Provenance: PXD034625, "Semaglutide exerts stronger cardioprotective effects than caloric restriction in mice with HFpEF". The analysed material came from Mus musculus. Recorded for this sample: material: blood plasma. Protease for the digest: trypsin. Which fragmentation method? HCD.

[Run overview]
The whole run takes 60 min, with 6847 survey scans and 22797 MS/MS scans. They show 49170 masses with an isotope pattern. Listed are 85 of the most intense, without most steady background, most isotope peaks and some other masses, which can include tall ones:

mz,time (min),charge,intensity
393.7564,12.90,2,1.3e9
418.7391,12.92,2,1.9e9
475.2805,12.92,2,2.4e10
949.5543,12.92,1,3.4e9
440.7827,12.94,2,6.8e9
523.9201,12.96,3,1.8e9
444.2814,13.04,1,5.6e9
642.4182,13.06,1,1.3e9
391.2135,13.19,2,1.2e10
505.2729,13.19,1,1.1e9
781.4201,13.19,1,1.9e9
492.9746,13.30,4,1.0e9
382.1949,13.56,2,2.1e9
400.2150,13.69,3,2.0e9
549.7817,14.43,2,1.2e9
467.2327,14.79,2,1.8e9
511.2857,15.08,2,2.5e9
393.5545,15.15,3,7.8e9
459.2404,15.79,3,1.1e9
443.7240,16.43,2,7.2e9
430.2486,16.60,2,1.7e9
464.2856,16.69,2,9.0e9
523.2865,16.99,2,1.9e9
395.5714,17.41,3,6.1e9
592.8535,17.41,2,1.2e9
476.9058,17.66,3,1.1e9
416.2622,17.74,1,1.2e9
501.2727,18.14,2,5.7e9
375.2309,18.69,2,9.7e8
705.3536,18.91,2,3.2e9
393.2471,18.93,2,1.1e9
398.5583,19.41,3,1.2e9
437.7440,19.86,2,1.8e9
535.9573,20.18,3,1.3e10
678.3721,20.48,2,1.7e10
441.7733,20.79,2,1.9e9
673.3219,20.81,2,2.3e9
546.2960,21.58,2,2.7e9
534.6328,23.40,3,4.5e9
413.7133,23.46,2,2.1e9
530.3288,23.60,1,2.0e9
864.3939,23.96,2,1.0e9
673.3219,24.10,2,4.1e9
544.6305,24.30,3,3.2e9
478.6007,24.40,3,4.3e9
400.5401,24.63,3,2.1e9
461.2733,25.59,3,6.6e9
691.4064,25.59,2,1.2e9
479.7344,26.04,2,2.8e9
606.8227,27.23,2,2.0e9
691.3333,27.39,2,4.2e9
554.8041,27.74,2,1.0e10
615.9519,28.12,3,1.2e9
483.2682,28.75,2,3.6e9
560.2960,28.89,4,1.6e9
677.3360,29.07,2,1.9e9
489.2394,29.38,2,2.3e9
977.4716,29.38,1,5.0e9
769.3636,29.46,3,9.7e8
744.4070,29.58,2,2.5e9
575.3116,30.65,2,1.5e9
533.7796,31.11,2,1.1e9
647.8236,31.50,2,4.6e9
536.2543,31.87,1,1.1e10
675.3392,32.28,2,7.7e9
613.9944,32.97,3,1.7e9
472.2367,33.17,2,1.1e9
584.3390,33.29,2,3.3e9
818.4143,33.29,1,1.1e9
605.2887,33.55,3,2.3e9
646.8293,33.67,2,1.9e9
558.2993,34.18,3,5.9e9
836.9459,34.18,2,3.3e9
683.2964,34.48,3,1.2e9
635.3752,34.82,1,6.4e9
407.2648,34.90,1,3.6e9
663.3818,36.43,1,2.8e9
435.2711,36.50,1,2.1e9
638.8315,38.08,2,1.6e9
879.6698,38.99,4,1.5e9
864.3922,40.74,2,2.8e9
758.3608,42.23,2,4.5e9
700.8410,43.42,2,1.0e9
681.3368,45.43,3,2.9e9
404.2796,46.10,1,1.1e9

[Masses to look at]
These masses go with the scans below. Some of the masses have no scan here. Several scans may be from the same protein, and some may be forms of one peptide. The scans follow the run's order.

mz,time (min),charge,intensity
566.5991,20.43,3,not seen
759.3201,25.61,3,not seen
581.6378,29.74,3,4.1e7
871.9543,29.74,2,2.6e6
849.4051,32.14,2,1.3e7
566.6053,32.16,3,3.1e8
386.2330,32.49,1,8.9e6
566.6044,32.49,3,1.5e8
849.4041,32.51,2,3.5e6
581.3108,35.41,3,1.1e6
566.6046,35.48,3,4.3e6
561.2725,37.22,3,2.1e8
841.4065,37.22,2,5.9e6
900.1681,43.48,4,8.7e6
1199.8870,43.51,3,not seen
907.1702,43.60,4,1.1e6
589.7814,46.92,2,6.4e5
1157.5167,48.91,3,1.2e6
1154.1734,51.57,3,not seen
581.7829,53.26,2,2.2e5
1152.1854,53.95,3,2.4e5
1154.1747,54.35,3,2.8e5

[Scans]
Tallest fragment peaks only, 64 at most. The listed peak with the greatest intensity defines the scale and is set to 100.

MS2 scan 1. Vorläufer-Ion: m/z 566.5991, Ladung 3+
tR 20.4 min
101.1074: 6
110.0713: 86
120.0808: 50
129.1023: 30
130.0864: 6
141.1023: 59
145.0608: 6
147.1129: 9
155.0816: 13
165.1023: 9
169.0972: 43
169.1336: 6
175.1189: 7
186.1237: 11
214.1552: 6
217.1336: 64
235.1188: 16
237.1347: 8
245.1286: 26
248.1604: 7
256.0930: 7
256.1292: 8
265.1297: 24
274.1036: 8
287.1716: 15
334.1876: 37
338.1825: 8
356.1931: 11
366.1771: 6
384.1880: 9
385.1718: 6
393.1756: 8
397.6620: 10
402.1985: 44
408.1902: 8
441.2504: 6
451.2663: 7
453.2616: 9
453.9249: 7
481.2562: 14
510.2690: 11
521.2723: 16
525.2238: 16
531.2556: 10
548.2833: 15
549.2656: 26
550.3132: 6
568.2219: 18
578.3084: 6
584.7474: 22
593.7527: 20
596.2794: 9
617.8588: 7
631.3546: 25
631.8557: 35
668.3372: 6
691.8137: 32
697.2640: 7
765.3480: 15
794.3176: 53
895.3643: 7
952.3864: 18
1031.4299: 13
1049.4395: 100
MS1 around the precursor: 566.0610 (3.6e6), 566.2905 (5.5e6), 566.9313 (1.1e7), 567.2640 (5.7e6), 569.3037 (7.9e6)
Putative IDs:
1. APFPVHPGTPEC(+57.02)C(+57.02)TK, very high, 99%
From: Vitamin D-binding protein (Gc, P21614)
Fragment assignments: 101.1074 is immonium K | 110.0713 is immonium H | 120.0808 is immonium F | 129.1023 is y1-18 | 130.0864 is y1-17 | 141.1023 is a2 | 147.1129 is y1 | 155.0816 is internal PG | 169.0972 is b2 | 217.1336 is internal PF-28 | 235.1188 is internal HP | 237.1347 is internal VH | 245.1286 is internal PF | 248.1604 is y2 | 256.1292 is internal PGT | 334.1876 is internal PVH | 385.1718 is internal GTPE | 397.6620 is y6^2 | 408.1902 is y3 | 441.2504 is internal PFPV | 481.2562 is internal FPVH | 525.2238 is y9^2 | 568.2219 is y4 | 578.3084 is internal PFPVH | 584.7474 is y10-18^2 | 593.7527 is y10^2 | 691.8137 is y12^2 | 697.2640 is y5 | 765.3480 is y13^2 | 794.3176 is y6 | 895.3643 is y7 | 952.3864 is y8 | 1031.4299 is y9-18 | 1049.4395 is y9

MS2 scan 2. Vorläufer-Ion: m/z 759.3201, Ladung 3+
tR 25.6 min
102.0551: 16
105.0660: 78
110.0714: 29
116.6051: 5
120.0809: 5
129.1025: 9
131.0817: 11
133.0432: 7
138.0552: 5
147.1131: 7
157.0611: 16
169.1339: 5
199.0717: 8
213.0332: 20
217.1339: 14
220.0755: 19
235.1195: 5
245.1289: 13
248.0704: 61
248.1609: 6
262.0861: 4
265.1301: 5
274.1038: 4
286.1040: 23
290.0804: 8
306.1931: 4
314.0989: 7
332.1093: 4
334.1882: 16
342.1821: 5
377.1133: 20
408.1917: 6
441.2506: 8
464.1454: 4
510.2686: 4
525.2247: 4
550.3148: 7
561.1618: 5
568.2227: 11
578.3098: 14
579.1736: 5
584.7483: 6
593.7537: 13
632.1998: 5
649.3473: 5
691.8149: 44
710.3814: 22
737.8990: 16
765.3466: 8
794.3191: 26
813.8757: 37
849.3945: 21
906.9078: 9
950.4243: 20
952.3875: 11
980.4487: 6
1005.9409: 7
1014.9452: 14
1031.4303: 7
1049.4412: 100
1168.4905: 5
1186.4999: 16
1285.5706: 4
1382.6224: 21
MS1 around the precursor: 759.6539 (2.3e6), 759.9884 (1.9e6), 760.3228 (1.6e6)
Relative to scan 1, the neutral mass is about 578.16 Da heavier. Shared peaks include that scan's y4, y6, y8, y9, y9^2, y10^2, y12^2 and y13^2.
Putative IDs:
1. SC(+57.02)ESDAPFPVHPGTPEC(+57.02)C(+57.02)TK, very high, 99%
From: Vitamin D-binding protein (Gc, P21614)
Fragment assignments: 102.0551 is immonium E | 110.0714 is immonium H | 120.0809 is immonium F | 129.1025 is y1-18 | 133.0432 is immonium C(cam) | 147.1131 is y1 | 217.1339 is internal PF-28 | 220.0755 is a2 | 235.1195 is internal HP | 245.1289 is internal PF | 248.0704 is b2 | 248.1609 is y2 | 262.0861 is internal C(+57.02)T | 274.1038 is internal SDA | 290.0804 is internal C(+57.02)E | 314.0989 is internal ESD-18 | 332.1093 is internal ESD | 334.1882 is internal PVH | 342.1821 is internal PFP | 377.1133 is b3 | 408.1917 is y3 | 441.2506 is internal PFPV | 464.1454 is b4 | 525.2247 is y9^2 | 561.1618 is b5-18 | 568.2227 is y4 | 578.3098 is internal PFPVH | 579.1736 is b5 | 584.7483 is y10-18^2 | 593.7537 is y10^2 | 632.1998 is b6-18 | 691.8149 is y12^2 | 765.3466 is y13^2 | 794.3191 is y6 | 813.8757 is y14^2 | 849.3945 is y15^2 | 906.9078 is y16^2 | 950.4243 is y17^2 | 952.3875 is y8 | 1005.9409 is y18-18^2 | 1014.9452 is y18^2 | 1031.4303 is y9-18 | 1049.4412 is y9 | 1168.4905 is y10-18 | 1186.4999 is y10 | 1285.5706 is y11 | 1382.6224 is y12

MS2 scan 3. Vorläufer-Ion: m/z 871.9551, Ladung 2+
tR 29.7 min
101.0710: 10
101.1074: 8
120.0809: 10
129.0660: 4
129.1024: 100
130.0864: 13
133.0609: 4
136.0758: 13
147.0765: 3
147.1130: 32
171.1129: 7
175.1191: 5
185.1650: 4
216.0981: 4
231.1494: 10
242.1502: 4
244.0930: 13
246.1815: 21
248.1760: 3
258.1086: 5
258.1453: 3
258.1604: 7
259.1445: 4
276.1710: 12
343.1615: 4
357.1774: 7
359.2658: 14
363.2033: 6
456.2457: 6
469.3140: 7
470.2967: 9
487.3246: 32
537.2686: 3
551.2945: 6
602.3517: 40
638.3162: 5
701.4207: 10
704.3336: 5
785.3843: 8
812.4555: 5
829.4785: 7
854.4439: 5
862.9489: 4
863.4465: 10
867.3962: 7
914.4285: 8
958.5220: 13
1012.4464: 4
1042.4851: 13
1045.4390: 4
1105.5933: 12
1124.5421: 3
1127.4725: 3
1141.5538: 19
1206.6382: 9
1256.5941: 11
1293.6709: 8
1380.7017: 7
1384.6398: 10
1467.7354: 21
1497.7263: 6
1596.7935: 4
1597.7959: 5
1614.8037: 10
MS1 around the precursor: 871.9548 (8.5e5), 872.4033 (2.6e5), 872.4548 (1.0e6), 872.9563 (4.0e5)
Putative IDs:
1. KFSSSTFEQVN(+0.98)QLVK, very high, 99%
From: Vitamin D-binding protein (Gc, P21614)
Fragment assignments: 101.0710 is immonium Q | 101.1074 is a1 | 120.0809 is immonium F | 129.1024 is y1-18 | 130.0864 is y1-17 | 147.1130 is y1 | 216.0981 is internal N(+0.98)Q-28 | 242.1502 is internal QL | 244.0930 is internal N(+0.98)Q | 246.1815 is y2 | 248.1760 is a2 | 258.1086 is internal EQ | 258.1604 is b2-18 | 259.1445 is b2-17 | 276.1710 is b2 | 343.1615 is internal QVN(+0.98) | 357.1774 is internal EQV | 359.2658 is y3 | 363.2033 is b3 | 456.2457 is internal VN(+0.98)QL | 469.3140 is y4-18 | 470.2967 is y4-17 | 487.3246 is y4 | 537.2686 is b5 | 602.3517 is y5 | 638.3162 is b6 | 701.4207 is y6 | 785.3843 is b7 | 812.4555 is y7-17 | 829.4785 is y7 | 862.9489 is p-18^2 | 863.4465 is p-17^2 | 914.4285 is b8 | 958.5220 is y8 | 1042.4851 is b9 | 1105.5933 is y9 | 1141.5538 is b10 | 1206.6382 is y10 | 1293.6709 is y11 | 1380.7017 is y12 | 1384.6398 is b12 | 1467.7354 is y13 | 1497.7263 is b13 | 1596.7935 is b14 | 1597.7959 is b14 13C | 1614.8037 is y14

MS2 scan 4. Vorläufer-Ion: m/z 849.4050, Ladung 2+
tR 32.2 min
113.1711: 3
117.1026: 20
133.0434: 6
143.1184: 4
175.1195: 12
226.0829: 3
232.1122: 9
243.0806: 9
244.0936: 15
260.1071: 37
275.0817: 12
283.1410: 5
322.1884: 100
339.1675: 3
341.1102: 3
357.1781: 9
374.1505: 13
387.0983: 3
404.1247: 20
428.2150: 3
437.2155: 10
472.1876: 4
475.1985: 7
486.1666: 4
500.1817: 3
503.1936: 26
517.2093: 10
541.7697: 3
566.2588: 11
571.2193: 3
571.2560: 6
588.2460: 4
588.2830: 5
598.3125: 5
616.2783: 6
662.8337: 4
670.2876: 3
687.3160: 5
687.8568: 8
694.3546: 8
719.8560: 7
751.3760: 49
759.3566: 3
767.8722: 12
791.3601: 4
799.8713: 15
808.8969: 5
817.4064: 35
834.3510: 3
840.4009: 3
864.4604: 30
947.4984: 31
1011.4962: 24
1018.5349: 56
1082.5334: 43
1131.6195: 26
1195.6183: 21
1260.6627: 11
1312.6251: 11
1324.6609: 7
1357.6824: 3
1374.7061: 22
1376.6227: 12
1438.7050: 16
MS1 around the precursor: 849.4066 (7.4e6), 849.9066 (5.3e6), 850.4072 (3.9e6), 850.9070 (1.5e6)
Putative IDs:
1. VC(+57.02)NELAM(+15.99)LGKEDFR, very high, 99%
From: Vitamin D-binding protein (Gc, P21614)
Fragment assignments: 133.0434 is immonium C(cam) | 175.1195 is y1 | 226.0829 is internal NE-18 | 232.1122 is a2 | 244.0936 is internal NE | 260.1071 is b2 | 275.0817 is internal C(+57.02)N | 322.1884 is y2 | 339.1675 is internal NEL-18 | 357.1781 is internal NEL | 374.1505 is b3 | 404.1247 is internal C(+57.02)NE | 428.2150 is internal NELA | 437.2155 is y3 | 475.1985 is a4 | 486.1666 is b4-17 | 503.1936 is b4 | 517.2093 is internal C(+57.02)NEL | 541.7697 is y9^2 | 566.2588 is y4 | 588.2830 is a5 | 598.3125 is y10^2 | 616.2783 is b5 | 662.8337 is y11^2 | 670.2876 is b6-17 | 687.3160 is b6 | 687.8568 is y12-64^2 | 694.3546 is y5 | 719.8560 is y12^2 | 751.3760 is y6 | 767.8722 is y13-64^2 | 791.3601 is y13-17^2 | 799.8713 is y13^2 | 817.4064 is p-64^2 | 834.3510 is b7 | 840.4009 is p-18^2 | 864.4604 is y7 | 947.4984 is y8-64 | 1011.4962 is y8 | 1018.5349 is y9-64 | 1082.5334 is y9 | 1131.6195 is y10-64 | 1195.6183 is y10 | 1260.6627 is y11-64 | 1312.6251 is b12-64 | 1324.6609 is y11 | 1374.7061 is y12-64 | 1376.6227 is b12 | 1438.7050 is y12

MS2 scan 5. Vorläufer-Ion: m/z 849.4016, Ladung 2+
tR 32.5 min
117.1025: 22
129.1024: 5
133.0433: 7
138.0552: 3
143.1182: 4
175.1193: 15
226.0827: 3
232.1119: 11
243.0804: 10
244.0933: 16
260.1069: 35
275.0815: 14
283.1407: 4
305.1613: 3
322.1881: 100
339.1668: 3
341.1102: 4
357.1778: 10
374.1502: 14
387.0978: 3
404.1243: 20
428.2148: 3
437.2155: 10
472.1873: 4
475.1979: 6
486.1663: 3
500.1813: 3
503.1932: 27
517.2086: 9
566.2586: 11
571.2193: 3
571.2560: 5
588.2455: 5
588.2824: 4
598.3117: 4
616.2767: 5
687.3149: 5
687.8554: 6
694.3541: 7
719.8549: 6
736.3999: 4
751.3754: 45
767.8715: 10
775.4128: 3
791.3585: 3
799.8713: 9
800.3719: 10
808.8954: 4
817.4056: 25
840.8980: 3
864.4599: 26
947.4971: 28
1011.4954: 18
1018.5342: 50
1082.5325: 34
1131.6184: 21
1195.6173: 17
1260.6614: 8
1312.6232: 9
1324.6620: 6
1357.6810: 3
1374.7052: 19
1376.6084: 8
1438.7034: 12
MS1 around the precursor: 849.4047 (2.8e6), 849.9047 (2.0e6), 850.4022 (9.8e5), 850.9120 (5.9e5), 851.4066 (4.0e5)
Same precursor as scan 4 and at about the same time. The peaks in common include that scan's y8, y9, y10, y10^2, y11, y12, y12^2 and y13^2.
Putative IDs:
1. VC(+57.02)NELAM(+15.99)LGKEDFR, very high, 99%
From: Vitamin D-binding protein (Gc, P21614)
Fragment assignments: 133.0433 is immonium C(cam) | 175.1193 is y1 | 226.0827 is internal NE-18 | 232.1119 is a2 | 244.0933 is internal NE | 260.1069 is b2 | 275.0815 is internal C(+57.02)N | 305.1613 is y2-17 | 322.1881 is y2 | 339.1668 is internal NEL-18 | 357.1778 is internal NEL | 374.1502 is b3 | 404.1243 is internal C(+57.02)NE | 428.2148 is internal NELA | 437.2155 is y3 | 475.1979 is a4 | 486.1663 is b4-17 | 503.1932 is b4 | 517.2086 is internal C(+57.02)NEL | 566.2586 is y4 | 588.2824 is a5 | 598.3117 is y10^2 | 616.2767 is b5 | 687.3149 is b6 | 687.8554 is y12-64^2 | 694.3541 is y5 | 719.8549 is y12^2 | 751.3754 is y6 | 767.8715 is y13-64^2 | 791.3585 is y13-17^2 | 799.8713 is y13^2 | 800.3719 is y13^2 13C | 817.4056 is p-64^2 | 840.8980 is p-17^2 | 864.4599 is y7 | 947.4971 is y8-64 | 1011.4954 is y8 | 1018.5342 is y9-64 | 1082.5325 is y9 | 1131.6184 is y10-64 | 1195.6173 is y10 | 1260.6614 is y11-64 | 1312.6232 is b12-64 | 1324.6620 is y11 | 1374.7052 is y12-64 | 1438.7034 is y12

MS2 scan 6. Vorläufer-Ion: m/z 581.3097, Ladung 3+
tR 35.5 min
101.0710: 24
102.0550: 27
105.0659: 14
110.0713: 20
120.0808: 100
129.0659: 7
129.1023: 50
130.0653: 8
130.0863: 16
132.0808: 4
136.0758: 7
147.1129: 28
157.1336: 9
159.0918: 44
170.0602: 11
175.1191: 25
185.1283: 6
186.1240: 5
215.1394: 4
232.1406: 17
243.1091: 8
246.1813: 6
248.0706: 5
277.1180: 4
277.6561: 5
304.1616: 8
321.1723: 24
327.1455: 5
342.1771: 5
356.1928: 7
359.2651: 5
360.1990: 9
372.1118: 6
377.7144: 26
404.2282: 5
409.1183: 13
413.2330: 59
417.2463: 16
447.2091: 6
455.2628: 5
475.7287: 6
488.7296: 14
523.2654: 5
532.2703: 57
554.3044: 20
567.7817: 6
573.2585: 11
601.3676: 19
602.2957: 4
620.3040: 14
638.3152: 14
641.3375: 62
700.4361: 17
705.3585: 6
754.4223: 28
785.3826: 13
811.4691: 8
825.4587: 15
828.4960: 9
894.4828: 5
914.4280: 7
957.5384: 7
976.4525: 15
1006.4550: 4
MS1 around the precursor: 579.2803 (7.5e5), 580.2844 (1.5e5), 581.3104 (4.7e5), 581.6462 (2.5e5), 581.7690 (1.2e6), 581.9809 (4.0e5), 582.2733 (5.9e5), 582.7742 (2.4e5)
Compared with scan 3, this peptide measures about 0.99 Da lighter. Recurring here: scan 3's b6, b7, b8, y1, y2 and y3. Moved by the same mass: scan 3's y5 to 601.3676, y6 to 700.4361, y7 to 828.4960, y8 to 957.5384.
Putative IDs:
1. KFSSSTFEQVNQLVK, very high, 99%
From: Vitamin D-binding protein (Gc, P21614)
Fragment assignments: 101.0710 is immonium Q | 102.0550 is immonium E | 120.0808 is immonium F | 129.1023 is y1-18 | 130.0863 is y1-17 | 147.1129 is y1 | 246.1813 is y2 | 342.1771 is internal QVN | 356.1928 is internal NQL | 359.2651 is y3 | 455.2628 is internal VNQL | 601.3676 is y5 | 620.3040 is b6-18 | 638.3152 is b6 | 700.4361 is y6 | 785.3826 is b7 | 811.4691 is y7-17 | 828.4960 is y7 | 914.4280 is b8 | 957.5384 is y8

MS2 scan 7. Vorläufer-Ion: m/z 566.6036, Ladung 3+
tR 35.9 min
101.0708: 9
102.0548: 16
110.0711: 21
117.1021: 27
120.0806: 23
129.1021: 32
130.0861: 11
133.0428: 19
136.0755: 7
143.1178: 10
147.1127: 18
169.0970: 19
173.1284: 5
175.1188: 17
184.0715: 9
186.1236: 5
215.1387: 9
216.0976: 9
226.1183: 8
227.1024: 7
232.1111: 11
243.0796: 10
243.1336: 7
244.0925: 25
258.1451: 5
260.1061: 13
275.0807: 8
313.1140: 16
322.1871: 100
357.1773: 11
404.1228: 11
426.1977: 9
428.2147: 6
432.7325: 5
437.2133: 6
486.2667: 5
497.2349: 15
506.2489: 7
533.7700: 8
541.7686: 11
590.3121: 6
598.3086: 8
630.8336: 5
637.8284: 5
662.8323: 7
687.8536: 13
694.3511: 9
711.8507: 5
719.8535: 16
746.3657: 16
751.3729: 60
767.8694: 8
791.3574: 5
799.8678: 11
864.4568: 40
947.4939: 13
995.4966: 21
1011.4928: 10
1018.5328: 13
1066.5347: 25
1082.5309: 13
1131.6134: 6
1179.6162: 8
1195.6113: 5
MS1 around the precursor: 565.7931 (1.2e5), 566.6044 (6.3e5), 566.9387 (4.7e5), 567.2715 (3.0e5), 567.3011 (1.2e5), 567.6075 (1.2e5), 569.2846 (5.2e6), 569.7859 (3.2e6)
The same neutral mass as scan 5, in a different charge state, but 3 min later. Shared peaks include scan 5's y6, y7, y8, y9, y10, y10^2, y12^2 and y13^2.
Putative IDs:
1. VC(+57.02)NELAM(+15.99)LGKEDFR, very high, 99%
From: Vitamin D-binding protein (Gc, P21614)
Fragment assignments: 102.0548 is immonium E | 120.0806 is immonium F | 133.0428 is immonium C(cam) | 175.1188 is y1 | 186.1236 is internal GK | 215.1387 is internal EL-28 | 216.0976 is internal NE-28 | 232.1111 is a2 | 243.1336 is internal EL | 244.0925 is internal NE | 258.1451 is internal KE | 260.1061 is b2 | 275.0807 is internal C(+57.02)N | 322.1871 is y2 | 357.1773 is internal NEL | 404.1228 is internal C(+57.02)NE | 428.2147 is internal NELA | 432.7325 is y7^2 | 437.2133 is y3 | 506.2489 is y8^2 | 541.7686 is y9^2 | 598.3086 is y10^2 | 630.8336 is y11-64^2 | 662.8323 is y11^2 | 687.8536 is y12-64^2 | 694.3511 is y5 | 719.8535 is y12^2 | 751.3729 is y6 | 767.8694 is y13-64^2 | 791.3574 is y13-17^2 | 799.8678 is y13^2 | 864.4568 is y7 | 947.4939 is y8-64 | 1011.4928 is y8 | 1018.5328 is y9-64 | 1082.5309 is y9 | 1131.6134 is y10-64 | 1195.6113 is y10

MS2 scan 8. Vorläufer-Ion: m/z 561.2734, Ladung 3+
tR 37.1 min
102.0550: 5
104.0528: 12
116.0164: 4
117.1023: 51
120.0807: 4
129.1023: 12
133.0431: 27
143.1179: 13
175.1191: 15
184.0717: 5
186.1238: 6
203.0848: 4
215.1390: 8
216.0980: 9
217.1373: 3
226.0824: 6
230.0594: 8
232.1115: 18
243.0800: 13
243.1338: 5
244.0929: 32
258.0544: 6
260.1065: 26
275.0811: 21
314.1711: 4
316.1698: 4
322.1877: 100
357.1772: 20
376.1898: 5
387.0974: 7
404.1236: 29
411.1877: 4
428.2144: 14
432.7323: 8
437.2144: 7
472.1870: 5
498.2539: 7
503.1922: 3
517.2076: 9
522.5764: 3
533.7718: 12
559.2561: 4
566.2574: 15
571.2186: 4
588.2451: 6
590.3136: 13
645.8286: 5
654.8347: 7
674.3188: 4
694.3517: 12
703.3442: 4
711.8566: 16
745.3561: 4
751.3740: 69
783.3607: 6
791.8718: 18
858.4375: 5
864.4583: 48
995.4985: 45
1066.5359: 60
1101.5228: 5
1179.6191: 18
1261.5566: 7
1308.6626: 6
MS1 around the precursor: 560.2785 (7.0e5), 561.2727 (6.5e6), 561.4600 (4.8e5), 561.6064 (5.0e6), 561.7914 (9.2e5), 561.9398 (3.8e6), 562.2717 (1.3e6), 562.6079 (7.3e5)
Relative to scan 5, the neutral mass is about 15.99 Da lighter. Recurring here: scan 5's b4, y1, y2, y3, y4, y5, y6 and y7. Moved by the same mass, divided by the ion's charge: scan 5's y8 to 995.4985, y9 to 1066.5359, y10 to 1179.6191, y10^2 to 590.3136, y11 to 1308.6626.
Putative IDs:
1. VC(+57.02)NELAMLGKEDFR, very high, 99%
From: Vitamin D-binding protein (Gc, P21614)
Fragment assignments: 102.0550 is immonium E | 104.0528 is immonium M | 120.0807 is immonium F | 133.0431 is immonium C(cam) | 175.1191 is y1 | 186.1238 is internal GK | 203.0848 is internal AM | 215.1390 is internal EL-28 | 216.0980 is internal NE-28 | 226.0824 is internal NE-18 | 232.1115 is a2 | 243.1338 is internal EL | 244.0929 is internal NE | 260.1065 is b2 | 275.0811 is internal C(+57.02)N | 314.1711 is internal ELA | 316.1698 is internal LAM | 322.1877 is y2 | 357.1772 is internal NEL | 376.1898 is y6^2 | 404.1236 is internal C(+57.02)NE | 428.2144 is internal NELA | 432.7323 is y7^2 | 437.2144 is y3 | 498.2539 is y8^2 | 503.1922 is b4 | 517.2076 is internal C(+57.02)NEL | 533.7718 is y9^2 | 566.2574 is y4 | 590.3136 is y10^2 | 645.8286 is y11-18^2 | 654.8347 is y11^2 | 694.3517 is y5 | 703.3442 is y12-17^2 | 711.8566 is y12^2 | 751.3740 is y6 | 783.3607 is y13-17^2 | 791.8718 is y13^2 | 864.4583 is y7 | 995.4985 is y8 | 1066.5359 is y9 | 1179.6191 is y10 | 1308.6626 is y11

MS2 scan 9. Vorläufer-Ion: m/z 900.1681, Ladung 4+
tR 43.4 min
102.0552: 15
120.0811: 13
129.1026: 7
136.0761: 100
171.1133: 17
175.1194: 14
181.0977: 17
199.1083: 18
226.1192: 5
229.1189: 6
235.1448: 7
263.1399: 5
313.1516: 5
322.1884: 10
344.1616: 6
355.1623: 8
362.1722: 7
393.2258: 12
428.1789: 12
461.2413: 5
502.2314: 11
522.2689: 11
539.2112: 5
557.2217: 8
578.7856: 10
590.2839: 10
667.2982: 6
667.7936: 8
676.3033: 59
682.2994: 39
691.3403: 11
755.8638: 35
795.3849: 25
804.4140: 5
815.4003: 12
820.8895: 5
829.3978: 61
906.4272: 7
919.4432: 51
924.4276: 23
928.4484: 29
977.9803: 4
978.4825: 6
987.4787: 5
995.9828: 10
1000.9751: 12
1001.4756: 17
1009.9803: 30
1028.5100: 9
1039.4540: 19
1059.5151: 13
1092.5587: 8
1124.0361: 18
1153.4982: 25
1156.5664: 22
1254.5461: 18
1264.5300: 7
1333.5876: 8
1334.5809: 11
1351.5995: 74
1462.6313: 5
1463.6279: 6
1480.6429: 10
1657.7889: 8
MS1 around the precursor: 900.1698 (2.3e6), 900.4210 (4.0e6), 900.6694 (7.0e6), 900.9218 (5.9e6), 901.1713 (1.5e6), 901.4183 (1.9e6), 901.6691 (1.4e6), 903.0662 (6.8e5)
Putative IDs:
1. KLC(+57.02)M(+15.99)AALSHQPQEFPTYVEPTNDEIC(+57.02)EAFR, very high, 99%
From: Vitamin D-binding protein (Gc, P21614)
Fragment assignments: 102.0552 is immonium E | 120.0811 is immonium F | 136.0761 is immonium Y | 171.1133 is internal PT-28 | 175.1194 is y1 | 181.0977 is internal PT-18 | 199.1083 is internal PT | 226.1192 is internal QP | 229.1189 is internal VE | 235.1448 is internal YV-28 | 263.1399 is internal YV | 313.1516 is internal PTN | 322.1884 is y2 | 344.1616 is internal PTY-18 | 355.1623 is internal PQE | 362.1722 is internal PTY | 393.2258 is y3 | 428.1789 is internal PTND | 461.2413 is internal PTYV | 502.2314 is internal PQEF | 522.2689 is y4 | 557.2217 is internal PTNDE | 578.7856 is b10^2 | 590.2839 is internal PTYVE | 667.2982 is y11-18^2 | 667.7936 is y11-17^2 | 676.3033 is y11^2 | 682.2994 is y5 | 755.8638 is b13^2 | 795.3849 is y6 | 804.4140 is b7 | 820.8895 is b14-17^2 | 829.3978 is b14^2 | 919.4432 is b16-18^2 | 924.4276 is y7 | 928.4484 is b16^2 | 1000.9751 is b17-18^2 | 1001.4756 is b17-17^2 | 1009.9803 is b17^2 | 1028.5100 is b9 | 1039.4540 is y8 | 1059.5151 is b18^2 | 1092.5587 is b10-64 | 1124.0361 is b19^2 | 1153.4982 is y9 | 1156.5664 is b10 | 1254.5461 is y10 | 1333.5876 is y11-18 | 1334.5809 is y11-17 | 1351.5995 is y11 | 1462.6313 is y12-18 | 1463.6279 is y12-17 | 1480.6429 is y12 | 1657.7889 is b14

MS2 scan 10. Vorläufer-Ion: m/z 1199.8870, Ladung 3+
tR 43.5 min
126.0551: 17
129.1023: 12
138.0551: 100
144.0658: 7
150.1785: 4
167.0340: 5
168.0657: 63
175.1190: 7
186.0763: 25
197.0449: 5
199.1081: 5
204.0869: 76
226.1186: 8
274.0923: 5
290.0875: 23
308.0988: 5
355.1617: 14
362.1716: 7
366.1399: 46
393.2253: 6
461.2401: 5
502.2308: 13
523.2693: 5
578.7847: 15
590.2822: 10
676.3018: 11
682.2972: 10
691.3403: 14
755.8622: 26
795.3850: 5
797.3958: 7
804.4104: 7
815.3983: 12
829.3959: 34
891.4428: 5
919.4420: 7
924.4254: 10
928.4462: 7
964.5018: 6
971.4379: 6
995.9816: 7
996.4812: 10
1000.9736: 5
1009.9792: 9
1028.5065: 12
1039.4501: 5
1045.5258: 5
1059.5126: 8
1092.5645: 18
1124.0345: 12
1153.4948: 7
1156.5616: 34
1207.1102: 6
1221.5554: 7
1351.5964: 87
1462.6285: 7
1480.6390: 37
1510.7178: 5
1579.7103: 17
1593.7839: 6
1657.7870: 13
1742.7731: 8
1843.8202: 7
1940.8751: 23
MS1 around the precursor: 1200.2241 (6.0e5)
The same neutral mass as scan 9, in a different charge state and at about the same time. The peaks in common include that scan's y5, y6, y7, y8, y9, y11, y11^2 and y12.
Putative IDs:
1. KLC(+57.02)M(+15.99)AALSHQPQEFPTYVEPTNDEIC(+57.02)EAFR, very high, 99%
From: Vitamin D-binding protein (Gc, P21614)
Fragment assignments: 175.1190 is y1 | 199.1081 is internal PT | 226.1186 is internal QP | 355.1617 is internal PQE | 362.1716 is internal PTY | 393.2253 is y3 | 461.2401 is internal PTYV | 502.2308 is internal PQEF | 578.7847 is b10^2 | 590.2822 is internal PTYVE | 676.3018 is y11^2 | 682.2972 is y5 | 755.8622 is b13^2 | 795.3850 is y6 | 804.4104 is b7 | 829.3959 is b14^2 | 891.4428 is b8 | 919.4420 is b16-18^2 | 924.4254 is y7 | 928.4462 is b16^2 | 964.5018 is b9-64 | 1000.9736 is b17-18^2 | 1009.9792 is b17^2 | 1028.5065 is b9 | 1039.4501 is y8 | 1059.5126 is b18^2 | 1092.5645 is b10-64 | 1124.0345 is b19^2 | 1153.4948 is y9 | 1156.5616 is b10 | 1221.5554 is y20^2 | 1351.5964 is y11 | 1462.6285 is y12-18 | 1480.6390 is y12 | 1510.7178 is b13 | 1579.7103 is y13 | 1593.7839 is b14-64 | 1657.7870 is b14 | 1742.7731 is y14 | 1843.8202 is y15 | 1940.8751 is y16

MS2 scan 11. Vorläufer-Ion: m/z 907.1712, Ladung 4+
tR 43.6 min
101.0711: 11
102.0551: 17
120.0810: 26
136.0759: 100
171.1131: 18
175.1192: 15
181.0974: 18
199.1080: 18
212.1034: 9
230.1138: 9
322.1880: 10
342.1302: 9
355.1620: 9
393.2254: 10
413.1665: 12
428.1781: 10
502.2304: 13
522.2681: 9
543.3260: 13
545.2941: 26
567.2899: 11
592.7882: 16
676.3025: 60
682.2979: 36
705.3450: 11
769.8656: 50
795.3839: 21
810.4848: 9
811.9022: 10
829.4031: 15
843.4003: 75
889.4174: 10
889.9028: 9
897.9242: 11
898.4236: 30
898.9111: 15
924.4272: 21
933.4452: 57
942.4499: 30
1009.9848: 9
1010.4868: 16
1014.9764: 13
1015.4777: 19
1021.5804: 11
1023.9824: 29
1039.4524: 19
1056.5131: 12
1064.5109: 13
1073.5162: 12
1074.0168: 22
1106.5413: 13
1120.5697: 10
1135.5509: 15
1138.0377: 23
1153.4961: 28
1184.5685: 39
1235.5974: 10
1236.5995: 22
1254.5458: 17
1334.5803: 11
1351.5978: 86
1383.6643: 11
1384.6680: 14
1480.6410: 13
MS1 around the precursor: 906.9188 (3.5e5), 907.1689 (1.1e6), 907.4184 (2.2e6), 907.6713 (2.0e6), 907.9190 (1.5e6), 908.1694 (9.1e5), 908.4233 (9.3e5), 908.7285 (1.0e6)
Putative IDs:
1. KLC(+57.02)M(+15.99)AALS(+27.99)HQPQEFPTYVEPTNDEIC(+57.02)EAFR, low, 40%
2. (+27.99)-KLC(+57.02)M(+15.99)AALSHQPQEFPTYVEPTNDEIC(+57.02)EAFR, very low, 35%
Positional isomers that this scan does not fully resolve.
From: Vitamin D-binding protein (Gc, P21614), if the peptide is right
Fragment assignments under the best match: 101.0711 is immonium Q | 102.0551 is immonium E | 120.0810 is immonium F | 136.0759 is immonium Y | 171.1131 is internal PT-28 | 175.1192 is y1 | 181.0974 is internal PT-18 | 199.1080 is internal PT | 322.1880 is y2 | 355.1620 is internal PQE | 393.2254 is y3 | 428.1781 is internal PTND | 502.2304 is internal PQEF | 522.2681 is y4 | 592.7882 is b10^2 | 676.3025 is y11^2 | 682.2979 is y5 | 705.3450 is b12^2 | 769.8656 is b13^2 | 795.3839 is y6 | 843.4003 is b14^2 | 924.4272 is y7 | 933.4452 is b16-18^2 | 942.4499 is b16^2 | 1014.9764 is b17-18^2 | 1015.4777 is b17-17^2 | 1023.9824 is b17^2 | 1039.4524 is y8 | 1056.5131 is b9 | 1064.5109 is b18-18^2 | 1073.5162 is b18^2 | 1074.0168 is b18^2 13C | 1138.0377 is b19^2 | 1153.4961 is y9 | 1184.5685 is b10 | 1254.5458 is y10 | 1334.5803 is y11-17 | 1351.5978 is y11 | 1480.6410 is y12

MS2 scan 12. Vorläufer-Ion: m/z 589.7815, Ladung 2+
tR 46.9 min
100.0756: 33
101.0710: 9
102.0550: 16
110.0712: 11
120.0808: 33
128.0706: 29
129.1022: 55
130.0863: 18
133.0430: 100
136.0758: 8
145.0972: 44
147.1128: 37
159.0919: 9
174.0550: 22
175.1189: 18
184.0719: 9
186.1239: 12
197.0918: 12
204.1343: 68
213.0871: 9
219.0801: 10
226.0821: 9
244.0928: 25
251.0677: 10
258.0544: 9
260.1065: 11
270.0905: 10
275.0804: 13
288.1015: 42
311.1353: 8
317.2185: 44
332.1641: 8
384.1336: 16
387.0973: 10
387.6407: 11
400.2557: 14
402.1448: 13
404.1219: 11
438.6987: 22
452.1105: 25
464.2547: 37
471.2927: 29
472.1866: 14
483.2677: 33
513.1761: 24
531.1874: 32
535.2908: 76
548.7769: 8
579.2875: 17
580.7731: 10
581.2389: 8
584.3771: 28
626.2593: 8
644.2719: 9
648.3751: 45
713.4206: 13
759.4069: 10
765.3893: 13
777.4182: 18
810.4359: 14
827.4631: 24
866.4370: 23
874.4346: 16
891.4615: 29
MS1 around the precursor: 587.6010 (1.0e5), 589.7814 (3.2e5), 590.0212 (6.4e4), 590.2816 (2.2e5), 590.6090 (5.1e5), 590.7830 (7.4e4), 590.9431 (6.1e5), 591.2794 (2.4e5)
Putative IDs:
1. (+27.99)-VC(+57.02)NELAM(+15.99)LGK, high, 90%
From: Vitamin D-binding protein (Gc, P21614)
Fragment assignments: 100.0756 is a1 | 102.0550 is immonium E | 128.0706 is b1 | 129.1022 is y1-18 | 130.0863 is y1-17 | 133.0430 is immonium C(cam) | 147.1128 is y1 | 186.1239 is y2-18 | 204.1343 is y2 | 219.0801 is internal AM(+15.99) | 226.0821 is internal NE-18 | 244.0928 is internal NE | 260.1065 is a2 | 270.0905 is b2-18 | 275.0804 is internal C(+57.02)N | 288.1015 is b2 | 317.2185 is y3 | 332.1641 is internal LAM(+15.99) | 384.1336 is b3-18 | 400.2557 is y4-64 | 402.1448 is b3 | 404.1219 is internal C(+57.02)NE | 464.2547 is y4 | 471.2927 is y5-64 | 513.1761 is b4-18 | 531.1874 is b4 | 535.2908 is y5 | 580.7731 is p-18^2 | 584.3771 is y6-64 | 626.2593 is b5-18 | 644.2719 is b5 | 648.3751 is y6 | 713.4206 is y7-64 | 759.4069 is y7-18 | 777.4182 is y7 | 827.4631 is y8-64 | 874.4346 is y8-17 | 891.4615 is y8

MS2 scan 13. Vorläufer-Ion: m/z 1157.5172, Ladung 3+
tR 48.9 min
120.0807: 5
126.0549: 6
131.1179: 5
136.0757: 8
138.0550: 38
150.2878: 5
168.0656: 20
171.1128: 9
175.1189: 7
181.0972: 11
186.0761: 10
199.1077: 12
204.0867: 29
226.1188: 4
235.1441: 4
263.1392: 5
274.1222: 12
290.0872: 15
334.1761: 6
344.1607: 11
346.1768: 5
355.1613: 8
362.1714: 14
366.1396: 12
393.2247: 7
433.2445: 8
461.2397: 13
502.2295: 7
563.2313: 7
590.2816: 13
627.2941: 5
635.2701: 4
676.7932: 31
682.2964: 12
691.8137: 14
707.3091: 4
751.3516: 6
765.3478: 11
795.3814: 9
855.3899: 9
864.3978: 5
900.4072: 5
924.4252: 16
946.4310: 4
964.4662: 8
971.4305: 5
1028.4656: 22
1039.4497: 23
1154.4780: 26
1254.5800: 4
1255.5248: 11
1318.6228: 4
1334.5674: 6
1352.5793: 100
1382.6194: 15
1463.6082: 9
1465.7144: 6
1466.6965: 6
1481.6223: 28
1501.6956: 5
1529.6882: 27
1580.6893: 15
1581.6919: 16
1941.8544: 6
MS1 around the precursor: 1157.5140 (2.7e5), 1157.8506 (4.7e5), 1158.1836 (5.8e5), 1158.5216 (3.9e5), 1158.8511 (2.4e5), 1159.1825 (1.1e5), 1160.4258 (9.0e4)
Compared with scan 10, the neutral mass is about 127.11 Da lighter. Shared peaks include that scan's y1, y3, y5, y6, y7 and y8.
Putative IDs:
1. LC(+57.02)M(+15.99)AALSHQPQEFPTYVEPTN(+0.98)DEIC(+57.02)EAFR, very high, 99%
From: Vitamin D-binding protein (Gc, P21614)
Fragment assignments: 120.0807 is immonium F | 136.0757 is immonium Y | 171.1128 is internal PT-28 | 175.1189 is y1 | 181.0972 is internal PT-18 | 199.1077 is internal PT | 226.1188 is internal QP | 235.1441 is internal YV-28 | 263.1392 is internal YV | 274.1222 is b2 | 344.1607 is internal PTY-18 | 346.1768 is internal FPT | 355.1613 is internal PQE | 362.1714 is internal PTY | 393.2247 is y3 | 461.2397 is internal PTYV | 502.2295 is internal PQEF | 563.2313 is b5 | 590.2816 is internal PTYVE | 627.2941 is b11^2 | 676.7932 is y11^2 | 682.2964 is y5 | 691.8137 is b12^2 | 765.3478 is b13^2 | 795.3814 is y6 | 855.3899 is b15-18^2 | 864.3978 is b15^2 | 900.4072 is b8 | 924.4252 is y7 | 964.4662 is b9-64 | 971.4305 is y16^2 | 1028.4656 is b9 | 1039.4497 is y8 | 1154.4780 is y9 | 1255.5248 is y10 | 1318.6228 is b12-64 | 1334.5674 is y11-18 | 1352.5793 is y11 | 1382.6194 is b12 | 1463.6082 is y12-18 | 1481.6223 is y12 | 1501.6956 is a13 | 1529.6882 is b13 | 1580.6893 is y13 | 1581.6919 is y13 13C | 1941.8544 is y16

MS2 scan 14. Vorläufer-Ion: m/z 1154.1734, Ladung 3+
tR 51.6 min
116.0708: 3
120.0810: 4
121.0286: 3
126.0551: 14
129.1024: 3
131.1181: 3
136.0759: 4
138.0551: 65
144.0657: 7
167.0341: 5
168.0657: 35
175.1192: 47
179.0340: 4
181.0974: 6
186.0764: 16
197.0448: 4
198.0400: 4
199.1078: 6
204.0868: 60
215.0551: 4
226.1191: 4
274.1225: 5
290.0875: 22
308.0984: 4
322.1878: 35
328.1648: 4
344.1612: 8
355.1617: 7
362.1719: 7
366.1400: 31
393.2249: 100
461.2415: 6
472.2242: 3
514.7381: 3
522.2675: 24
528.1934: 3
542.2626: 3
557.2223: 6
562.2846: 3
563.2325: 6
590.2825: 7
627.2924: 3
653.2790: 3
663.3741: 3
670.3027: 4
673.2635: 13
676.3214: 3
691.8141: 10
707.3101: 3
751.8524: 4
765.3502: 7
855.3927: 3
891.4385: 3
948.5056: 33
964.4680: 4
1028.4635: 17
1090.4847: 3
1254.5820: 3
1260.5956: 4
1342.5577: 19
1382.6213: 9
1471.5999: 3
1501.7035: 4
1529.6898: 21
Against scan 13, the neutral mass is about 10.03 Da lighter. Shared peaks include scan 13's b9, b11^2, b12, b12^2, b13, b13^2, y1 and y3. Shifted by that mass: that scan's y11 to 1342.5577, y12 to 1471.5999.
Putative IDs:
1. LC(+57.02)M(+15.99)AALSHQPQEFPTYVEPTNDEIC(+47.98)EAFR, high, 90%
From: Vitamin D-binding protein (Gc, P21614)
Fragment assignments: 120.0810 is immonium F | 136.0759 is immonium Y | 175.1192 is y1 | 181.0974 is internal PT-18 | 199.1078 is internal PT | 226.1191 is internal QP | 274.1225 is b2 | 322.1878 is y2 | 344.1612 is internal PTY-18 | 355.1617 is internal PQE | 362.1719 is internal PTY | 393.2249 is y3 | 461.2415 is internal PTYV | 514.7381 is b9^2 | 522.2675 is y4 | 557.2223 is internal PTNDE | 563.2325 is b5 | 590.2825 is internal PTYVE | 627.2924 is b11^2 | 670.3027 is internal PTNDEI | 673.2635 is y5 | 676.3214 is b6 | 691.8141 is b12^2 | 765.3502 is b13^2 | 855.3927 is b15-18^2 | 964.4680 is b9-64 | 1028.4635 is b9 | 1342.5577 is y11 | 1382.6213 is b12 | 1471.5999 is y12 | 1501.7035 is a13 | 1529.6898 is b13

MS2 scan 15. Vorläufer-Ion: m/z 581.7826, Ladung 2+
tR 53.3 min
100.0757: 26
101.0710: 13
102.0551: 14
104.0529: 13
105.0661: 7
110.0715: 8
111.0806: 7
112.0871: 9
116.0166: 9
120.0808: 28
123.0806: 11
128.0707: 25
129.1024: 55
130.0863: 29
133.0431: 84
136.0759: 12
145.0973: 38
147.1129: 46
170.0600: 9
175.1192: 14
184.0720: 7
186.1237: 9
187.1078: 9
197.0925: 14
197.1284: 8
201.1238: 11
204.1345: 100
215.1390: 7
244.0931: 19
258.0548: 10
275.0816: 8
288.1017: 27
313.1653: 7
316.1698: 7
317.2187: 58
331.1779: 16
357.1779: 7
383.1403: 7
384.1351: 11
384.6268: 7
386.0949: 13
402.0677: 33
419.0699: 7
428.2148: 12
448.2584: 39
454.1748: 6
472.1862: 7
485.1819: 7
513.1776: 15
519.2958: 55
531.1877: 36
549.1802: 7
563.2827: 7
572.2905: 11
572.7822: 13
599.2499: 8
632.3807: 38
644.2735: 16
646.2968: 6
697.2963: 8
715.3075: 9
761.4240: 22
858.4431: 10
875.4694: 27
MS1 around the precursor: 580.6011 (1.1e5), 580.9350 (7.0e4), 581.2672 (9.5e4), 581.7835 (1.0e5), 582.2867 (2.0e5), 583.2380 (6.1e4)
Against scan 12, the neutral mass is about 16.00 Da lighter. Recurring here: that scan's b1, b2, b4, b5, y1, y2 and y3. Moved by the same mass: scan 12's y4 to 448.2584, y5 to 519.2958, y6 to 632.3807, y7 to 761.4240, y8 to 875.4694.
Putative IDs:
1. (+27.99)-VC(+57.02)NELAMLGK, high, 90%
From: Vitamin D-binding protein (Gc, P21614)
Fragment assignments: 100.0757 is a1 | 102.0551 is immonium E | 104.0529 is immonium M | 128.0707 is b1 | 129.1024 is y1-18 | 130.0863 is y1-17 | 133.0431 is immonium C(cam) | 147.1129 is y1 | 186.1237 is y2-18 | 187.1078 is y2-17 | 204.1345 is y2 | 244.0931 is internal NE | 275.0816 is internal C(+57.02)N | 288.1017 is b2 | 316.1698 is internal LAM | 317.2187 is y3 | 357.1779 is internal NEL | 384.1351 is b3-18 | 428.2148 is internal NELA | 448.2584 is y4 | 513.1776 is b4-18 | 519.2958 is y5 | 531.1877 is b4 | 572.7822 is p-18^2 | 632.3807 is y6 | 644.2735 is b5 | 697.2963 is b6-18 | 715.3075 is b6 | 761.4240 is y7 | 858.4431 is y8-17 | 875.4694 is y8

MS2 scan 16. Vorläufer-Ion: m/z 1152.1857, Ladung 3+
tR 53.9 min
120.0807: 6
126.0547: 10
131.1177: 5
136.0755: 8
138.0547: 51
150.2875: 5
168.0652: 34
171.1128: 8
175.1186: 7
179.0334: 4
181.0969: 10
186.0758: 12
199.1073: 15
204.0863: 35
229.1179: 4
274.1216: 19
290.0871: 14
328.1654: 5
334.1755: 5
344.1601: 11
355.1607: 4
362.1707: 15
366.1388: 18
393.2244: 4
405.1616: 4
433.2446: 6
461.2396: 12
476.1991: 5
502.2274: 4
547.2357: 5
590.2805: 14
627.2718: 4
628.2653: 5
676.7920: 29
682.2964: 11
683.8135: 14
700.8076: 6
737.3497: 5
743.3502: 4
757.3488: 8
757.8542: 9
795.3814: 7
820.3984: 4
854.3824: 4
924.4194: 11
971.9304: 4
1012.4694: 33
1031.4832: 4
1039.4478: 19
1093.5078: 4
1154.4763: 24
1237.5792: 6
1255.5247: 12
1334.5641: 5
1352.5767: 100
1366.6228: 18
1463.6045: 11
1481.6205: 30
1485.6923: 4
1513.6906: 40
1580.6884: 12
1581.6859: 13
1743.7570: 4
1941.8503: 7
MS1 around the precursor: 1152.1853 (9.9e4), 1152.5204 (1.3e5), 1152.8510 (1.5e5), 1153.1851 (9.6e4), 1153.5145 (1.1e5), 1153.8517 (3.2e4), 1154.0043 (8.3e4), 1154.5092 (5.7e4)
Relative to scan 13, this peptide measures about 15.99 Da lighter. Shared peaks include that scan's y8, y9, y10, y11, y11^2, y12, y13 and y16. Shifted by that mass, divided by the ion's charge: that scan's b5 to 547.2357, b9 to 1012.4694, b12 to 1366.6228, b12^2 to 683.8135, b13 to 1513.6906.
Putative IDs:
1. LC(+57.02)MAALSHQPQEFPTYVEPTN(+0.98)DEIC(+57.02)EAFR, very high, 99%
From: Vitamin D-binding protein (Gc, P21614)
Fragment assignments: 120.0807 is immonium F | 136.0755 is immonium Y | 171.1128 is internal PT-28 | 175.1186 is y1 | 181.0969 is internal PT-18 | 199.1073 is internal PT | 229.1179 is internal VE | 274.1216 is b2 | 344.1601 is internal PTY-18 | 355.1607 is internal PQE | 362.1707 is internal PTY | 393.2244 is y3 | 405.1616 is b3 | 461.2396 is internal PTYV | 476.1991 is b4 | 502.2274 is internal PQEF | 547.2357 is b5 | 590.2805 is internal PTYVE | 628.2653 is y10^2 | 676.7920 is y11^2 | 682.2964 is y5 | 683.8135 is b12^2 | 757.3488 is b13^2 | 757.8542 is b13^2 13C | 795.3814 is y6 | 924.4194 is y7 | 1012.4694 is b9 | 1039.4478 is y8 | 1154.4763 is y9 | 1237.5792 is b11 | 1255.5247 is y10 | 1334.5641 is y11-18 | 1352.5767 is y11 | 1366.6228 is b12 | 1463.6045 is y12-18 | 1481.6205 is y12 | 1485.6923 is a13 | 1513.6906 is b13 | 1580.6884 is y13 | 1581.6859 is y13 13C | 1743.7570 is y14 | 1941.8503 is y16

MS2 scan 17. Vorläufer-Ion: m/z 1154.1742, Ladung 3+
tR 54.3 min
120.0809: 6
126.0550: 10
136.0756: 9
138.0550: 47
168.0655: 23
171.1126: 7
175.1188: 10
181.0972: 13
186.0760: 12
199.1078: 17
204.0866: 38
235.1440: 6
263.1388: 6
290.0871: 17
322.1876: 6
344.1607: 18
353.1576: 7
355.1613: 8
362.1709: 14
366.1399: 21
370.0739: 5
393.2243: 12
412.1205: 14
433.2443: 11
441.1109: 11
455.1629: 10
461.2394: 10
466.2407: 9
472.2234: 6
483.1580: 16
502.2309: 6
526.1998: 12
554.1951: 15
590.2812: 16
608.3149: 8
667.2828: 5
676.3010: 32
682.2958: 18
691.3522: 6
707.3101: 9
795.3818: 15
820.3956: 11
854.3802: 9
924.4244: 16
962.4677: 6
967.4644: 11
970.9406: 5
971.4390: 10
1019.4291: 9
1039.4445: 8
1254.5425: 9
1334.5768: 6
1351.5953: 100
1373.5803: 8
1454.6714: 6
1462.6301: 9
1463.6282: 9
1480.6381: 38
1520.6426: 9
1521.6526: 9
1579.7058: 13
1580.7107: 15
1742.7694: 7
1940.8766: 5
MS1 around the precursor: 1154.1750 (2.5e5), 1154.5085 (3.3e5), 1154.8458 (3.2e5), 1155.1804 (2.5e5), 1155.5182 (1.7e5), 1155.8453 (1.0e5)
Same precursor as scan 14, but 3 min later. A modification may sit on another residue here, which would move the fragments between the two sites. Recurring here: scan 14's y1, y2 and y3.
Putative IDs:
1. LC(+47.98)M(+15.99)AALSHQPQEFPTYVEPTNDEIC(+57.02)EAFR, high, 90%
From: Vitamin D-binding protein (Gc, P21614)
Fragment assignments: 120.0809 is immonium F | 136.0756 is immonium Y | 171.1126 is internal PT-28 | 175.1188 is y1 | 181.0972 is internal PT-18 | 199.1078 is internal PT | 235.1440 is internal YV-28 | 263.1388 is internal YV | 322.1876 is y2 | 344.1607 is internal PTY-18 | 353.1576 is internal SHQ | 355.1613 is internal PQE | 362.1709 is internal PTY | 370.0739 is internal C(+47.98)M(+15.99)A | 393.2243 is y3 | 412.1205 is b3 | 441.1109 is internal C(+47.98)M(+15.99)AA | 455.1629 is a4 | 461.2394 is internal PTYV | 466.2407 is internal LSHQ | 483.1580 is b4 | 502.2309 is internal PQEF | 526.1998 is a5 | 554.1951 is b5 | 590.2812 is internal PTYVE | 667.2828 is b6 | 676.3010 is y11^2 | 682.2958 is y5 | 795.3818 is y6 | 924.4244 is y7 | 970.9406 is y16^2 | 971.4390 is y16^2 13C | 1019.4291 is b9 | 1039.4445 is y8 | 1254.5425 is y10 | 1334.5768 is y11-17 | 1351.5953 is y11 | 1373.5803 is b12 | 1462.6301 is y12-18 | 1463.6282 is y12-18 13C | 1480.6381 is y12 | 1520.6426 is b13 | 1521.6526 is b13 13C | 1579.7058 is y13 | 1580.7107 is y13 13C | 1742.7694 is y14 | 1940.8766 is y16

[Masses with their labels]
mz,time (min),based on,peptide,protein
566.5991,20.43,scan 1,APFPVHPGTPEC(+57.02)C(+57.02)TK,Gc
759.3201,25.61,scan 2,SC(+57.02)ESDAPFPVHPGTPEC(+57.02)C(+57.02)TK,Gc
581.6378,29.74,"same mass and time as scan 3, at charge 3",KFSSSTFEQVN(+0.98)QLVK,Gc
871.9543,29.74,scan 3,KFSSSTFEQVN(+0.98)QLVK,Gc
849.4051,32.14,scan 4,VC(+57.02)NELAM(+15.99)LGKEDFR,Gc
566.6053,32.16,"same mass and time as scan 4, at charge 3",VC(+57.02)NELAM(+15.99)LGKEDFR,Gc
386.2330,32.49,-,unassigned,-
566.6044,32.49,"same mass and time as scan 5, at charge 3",VC(+57.02)NELAM(+15.99)LGKEDFR,Gc
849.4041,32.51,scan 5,VC(+57.02)NELAM(+15.99)LGKEDFR,Gc
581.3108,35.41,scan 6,KFSSSTFEQVNQLVK,Gc
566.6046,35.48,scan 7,VC(+57.02)NELAM(+15.99)LGKEDFR,Gc
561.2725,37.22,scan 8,VC(+57.02)NELAMLGKEDFR,Gc
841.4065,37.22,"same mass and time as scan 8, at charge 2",VC(+57.02)NELAMLGKEDFR,Gc
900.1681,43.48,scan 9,KLC(+57.02)M(+15.99)AALSHQPQEFPTYVEPTNDEIC(+57.02)EAFR,Gc
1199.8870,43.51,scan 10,KLC(+57.02)M(+15.99)AALSHQPQEFPTYVEPTNDEIC(+57.02)EAFR,Gc
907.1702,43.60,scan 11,KLC(+57.02)M(+15.99)AALS(+27.99)HQPQEFPTYVEPTNDEIC(+57.02)EAFR (only a guess),"Gc, if the peptide is right"
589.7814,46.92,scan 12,(+27.99)-VC(+57.02)NELAM(+15.99)LGK,Gc
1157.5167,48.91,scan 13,LC(+57.02)M(+15.99)AALSHQPQEFPTYVEPTN(+0.98)DEIC(+57.02)EAFR,Gc
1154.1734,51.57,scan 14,LC(+57.02)M(+15.99)AALSHQPQEFPTYVEPTNDEIC(+47.98)EAFR,Gc
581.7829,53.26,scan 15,(+27.99)-VC(+57.02)NELAMLGK,Gc
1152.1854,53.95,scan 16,LC(+57.02)MAALSHQPQEFPTYVEPTN(+0.98)DEIC(+57.02)EAFR,Gc
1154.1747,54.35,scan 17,LC(+47.98)M(+15.99)AALSHQPQEFPTYVEPTNDEIC(+57.02)EAFR,Gc

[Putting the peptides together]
- Scans 1, 2, 3, 4, 5, 6, 7, 8, 9, 10, 12, 13, 14, 15, 16 and 17: 7 peptides of Vitamin D-binding protein (Gc, P21614). These scans cover residues 28-41, 51-65, 95-114 and 120-149 of its 476 residues. Scan 11 may belong here too.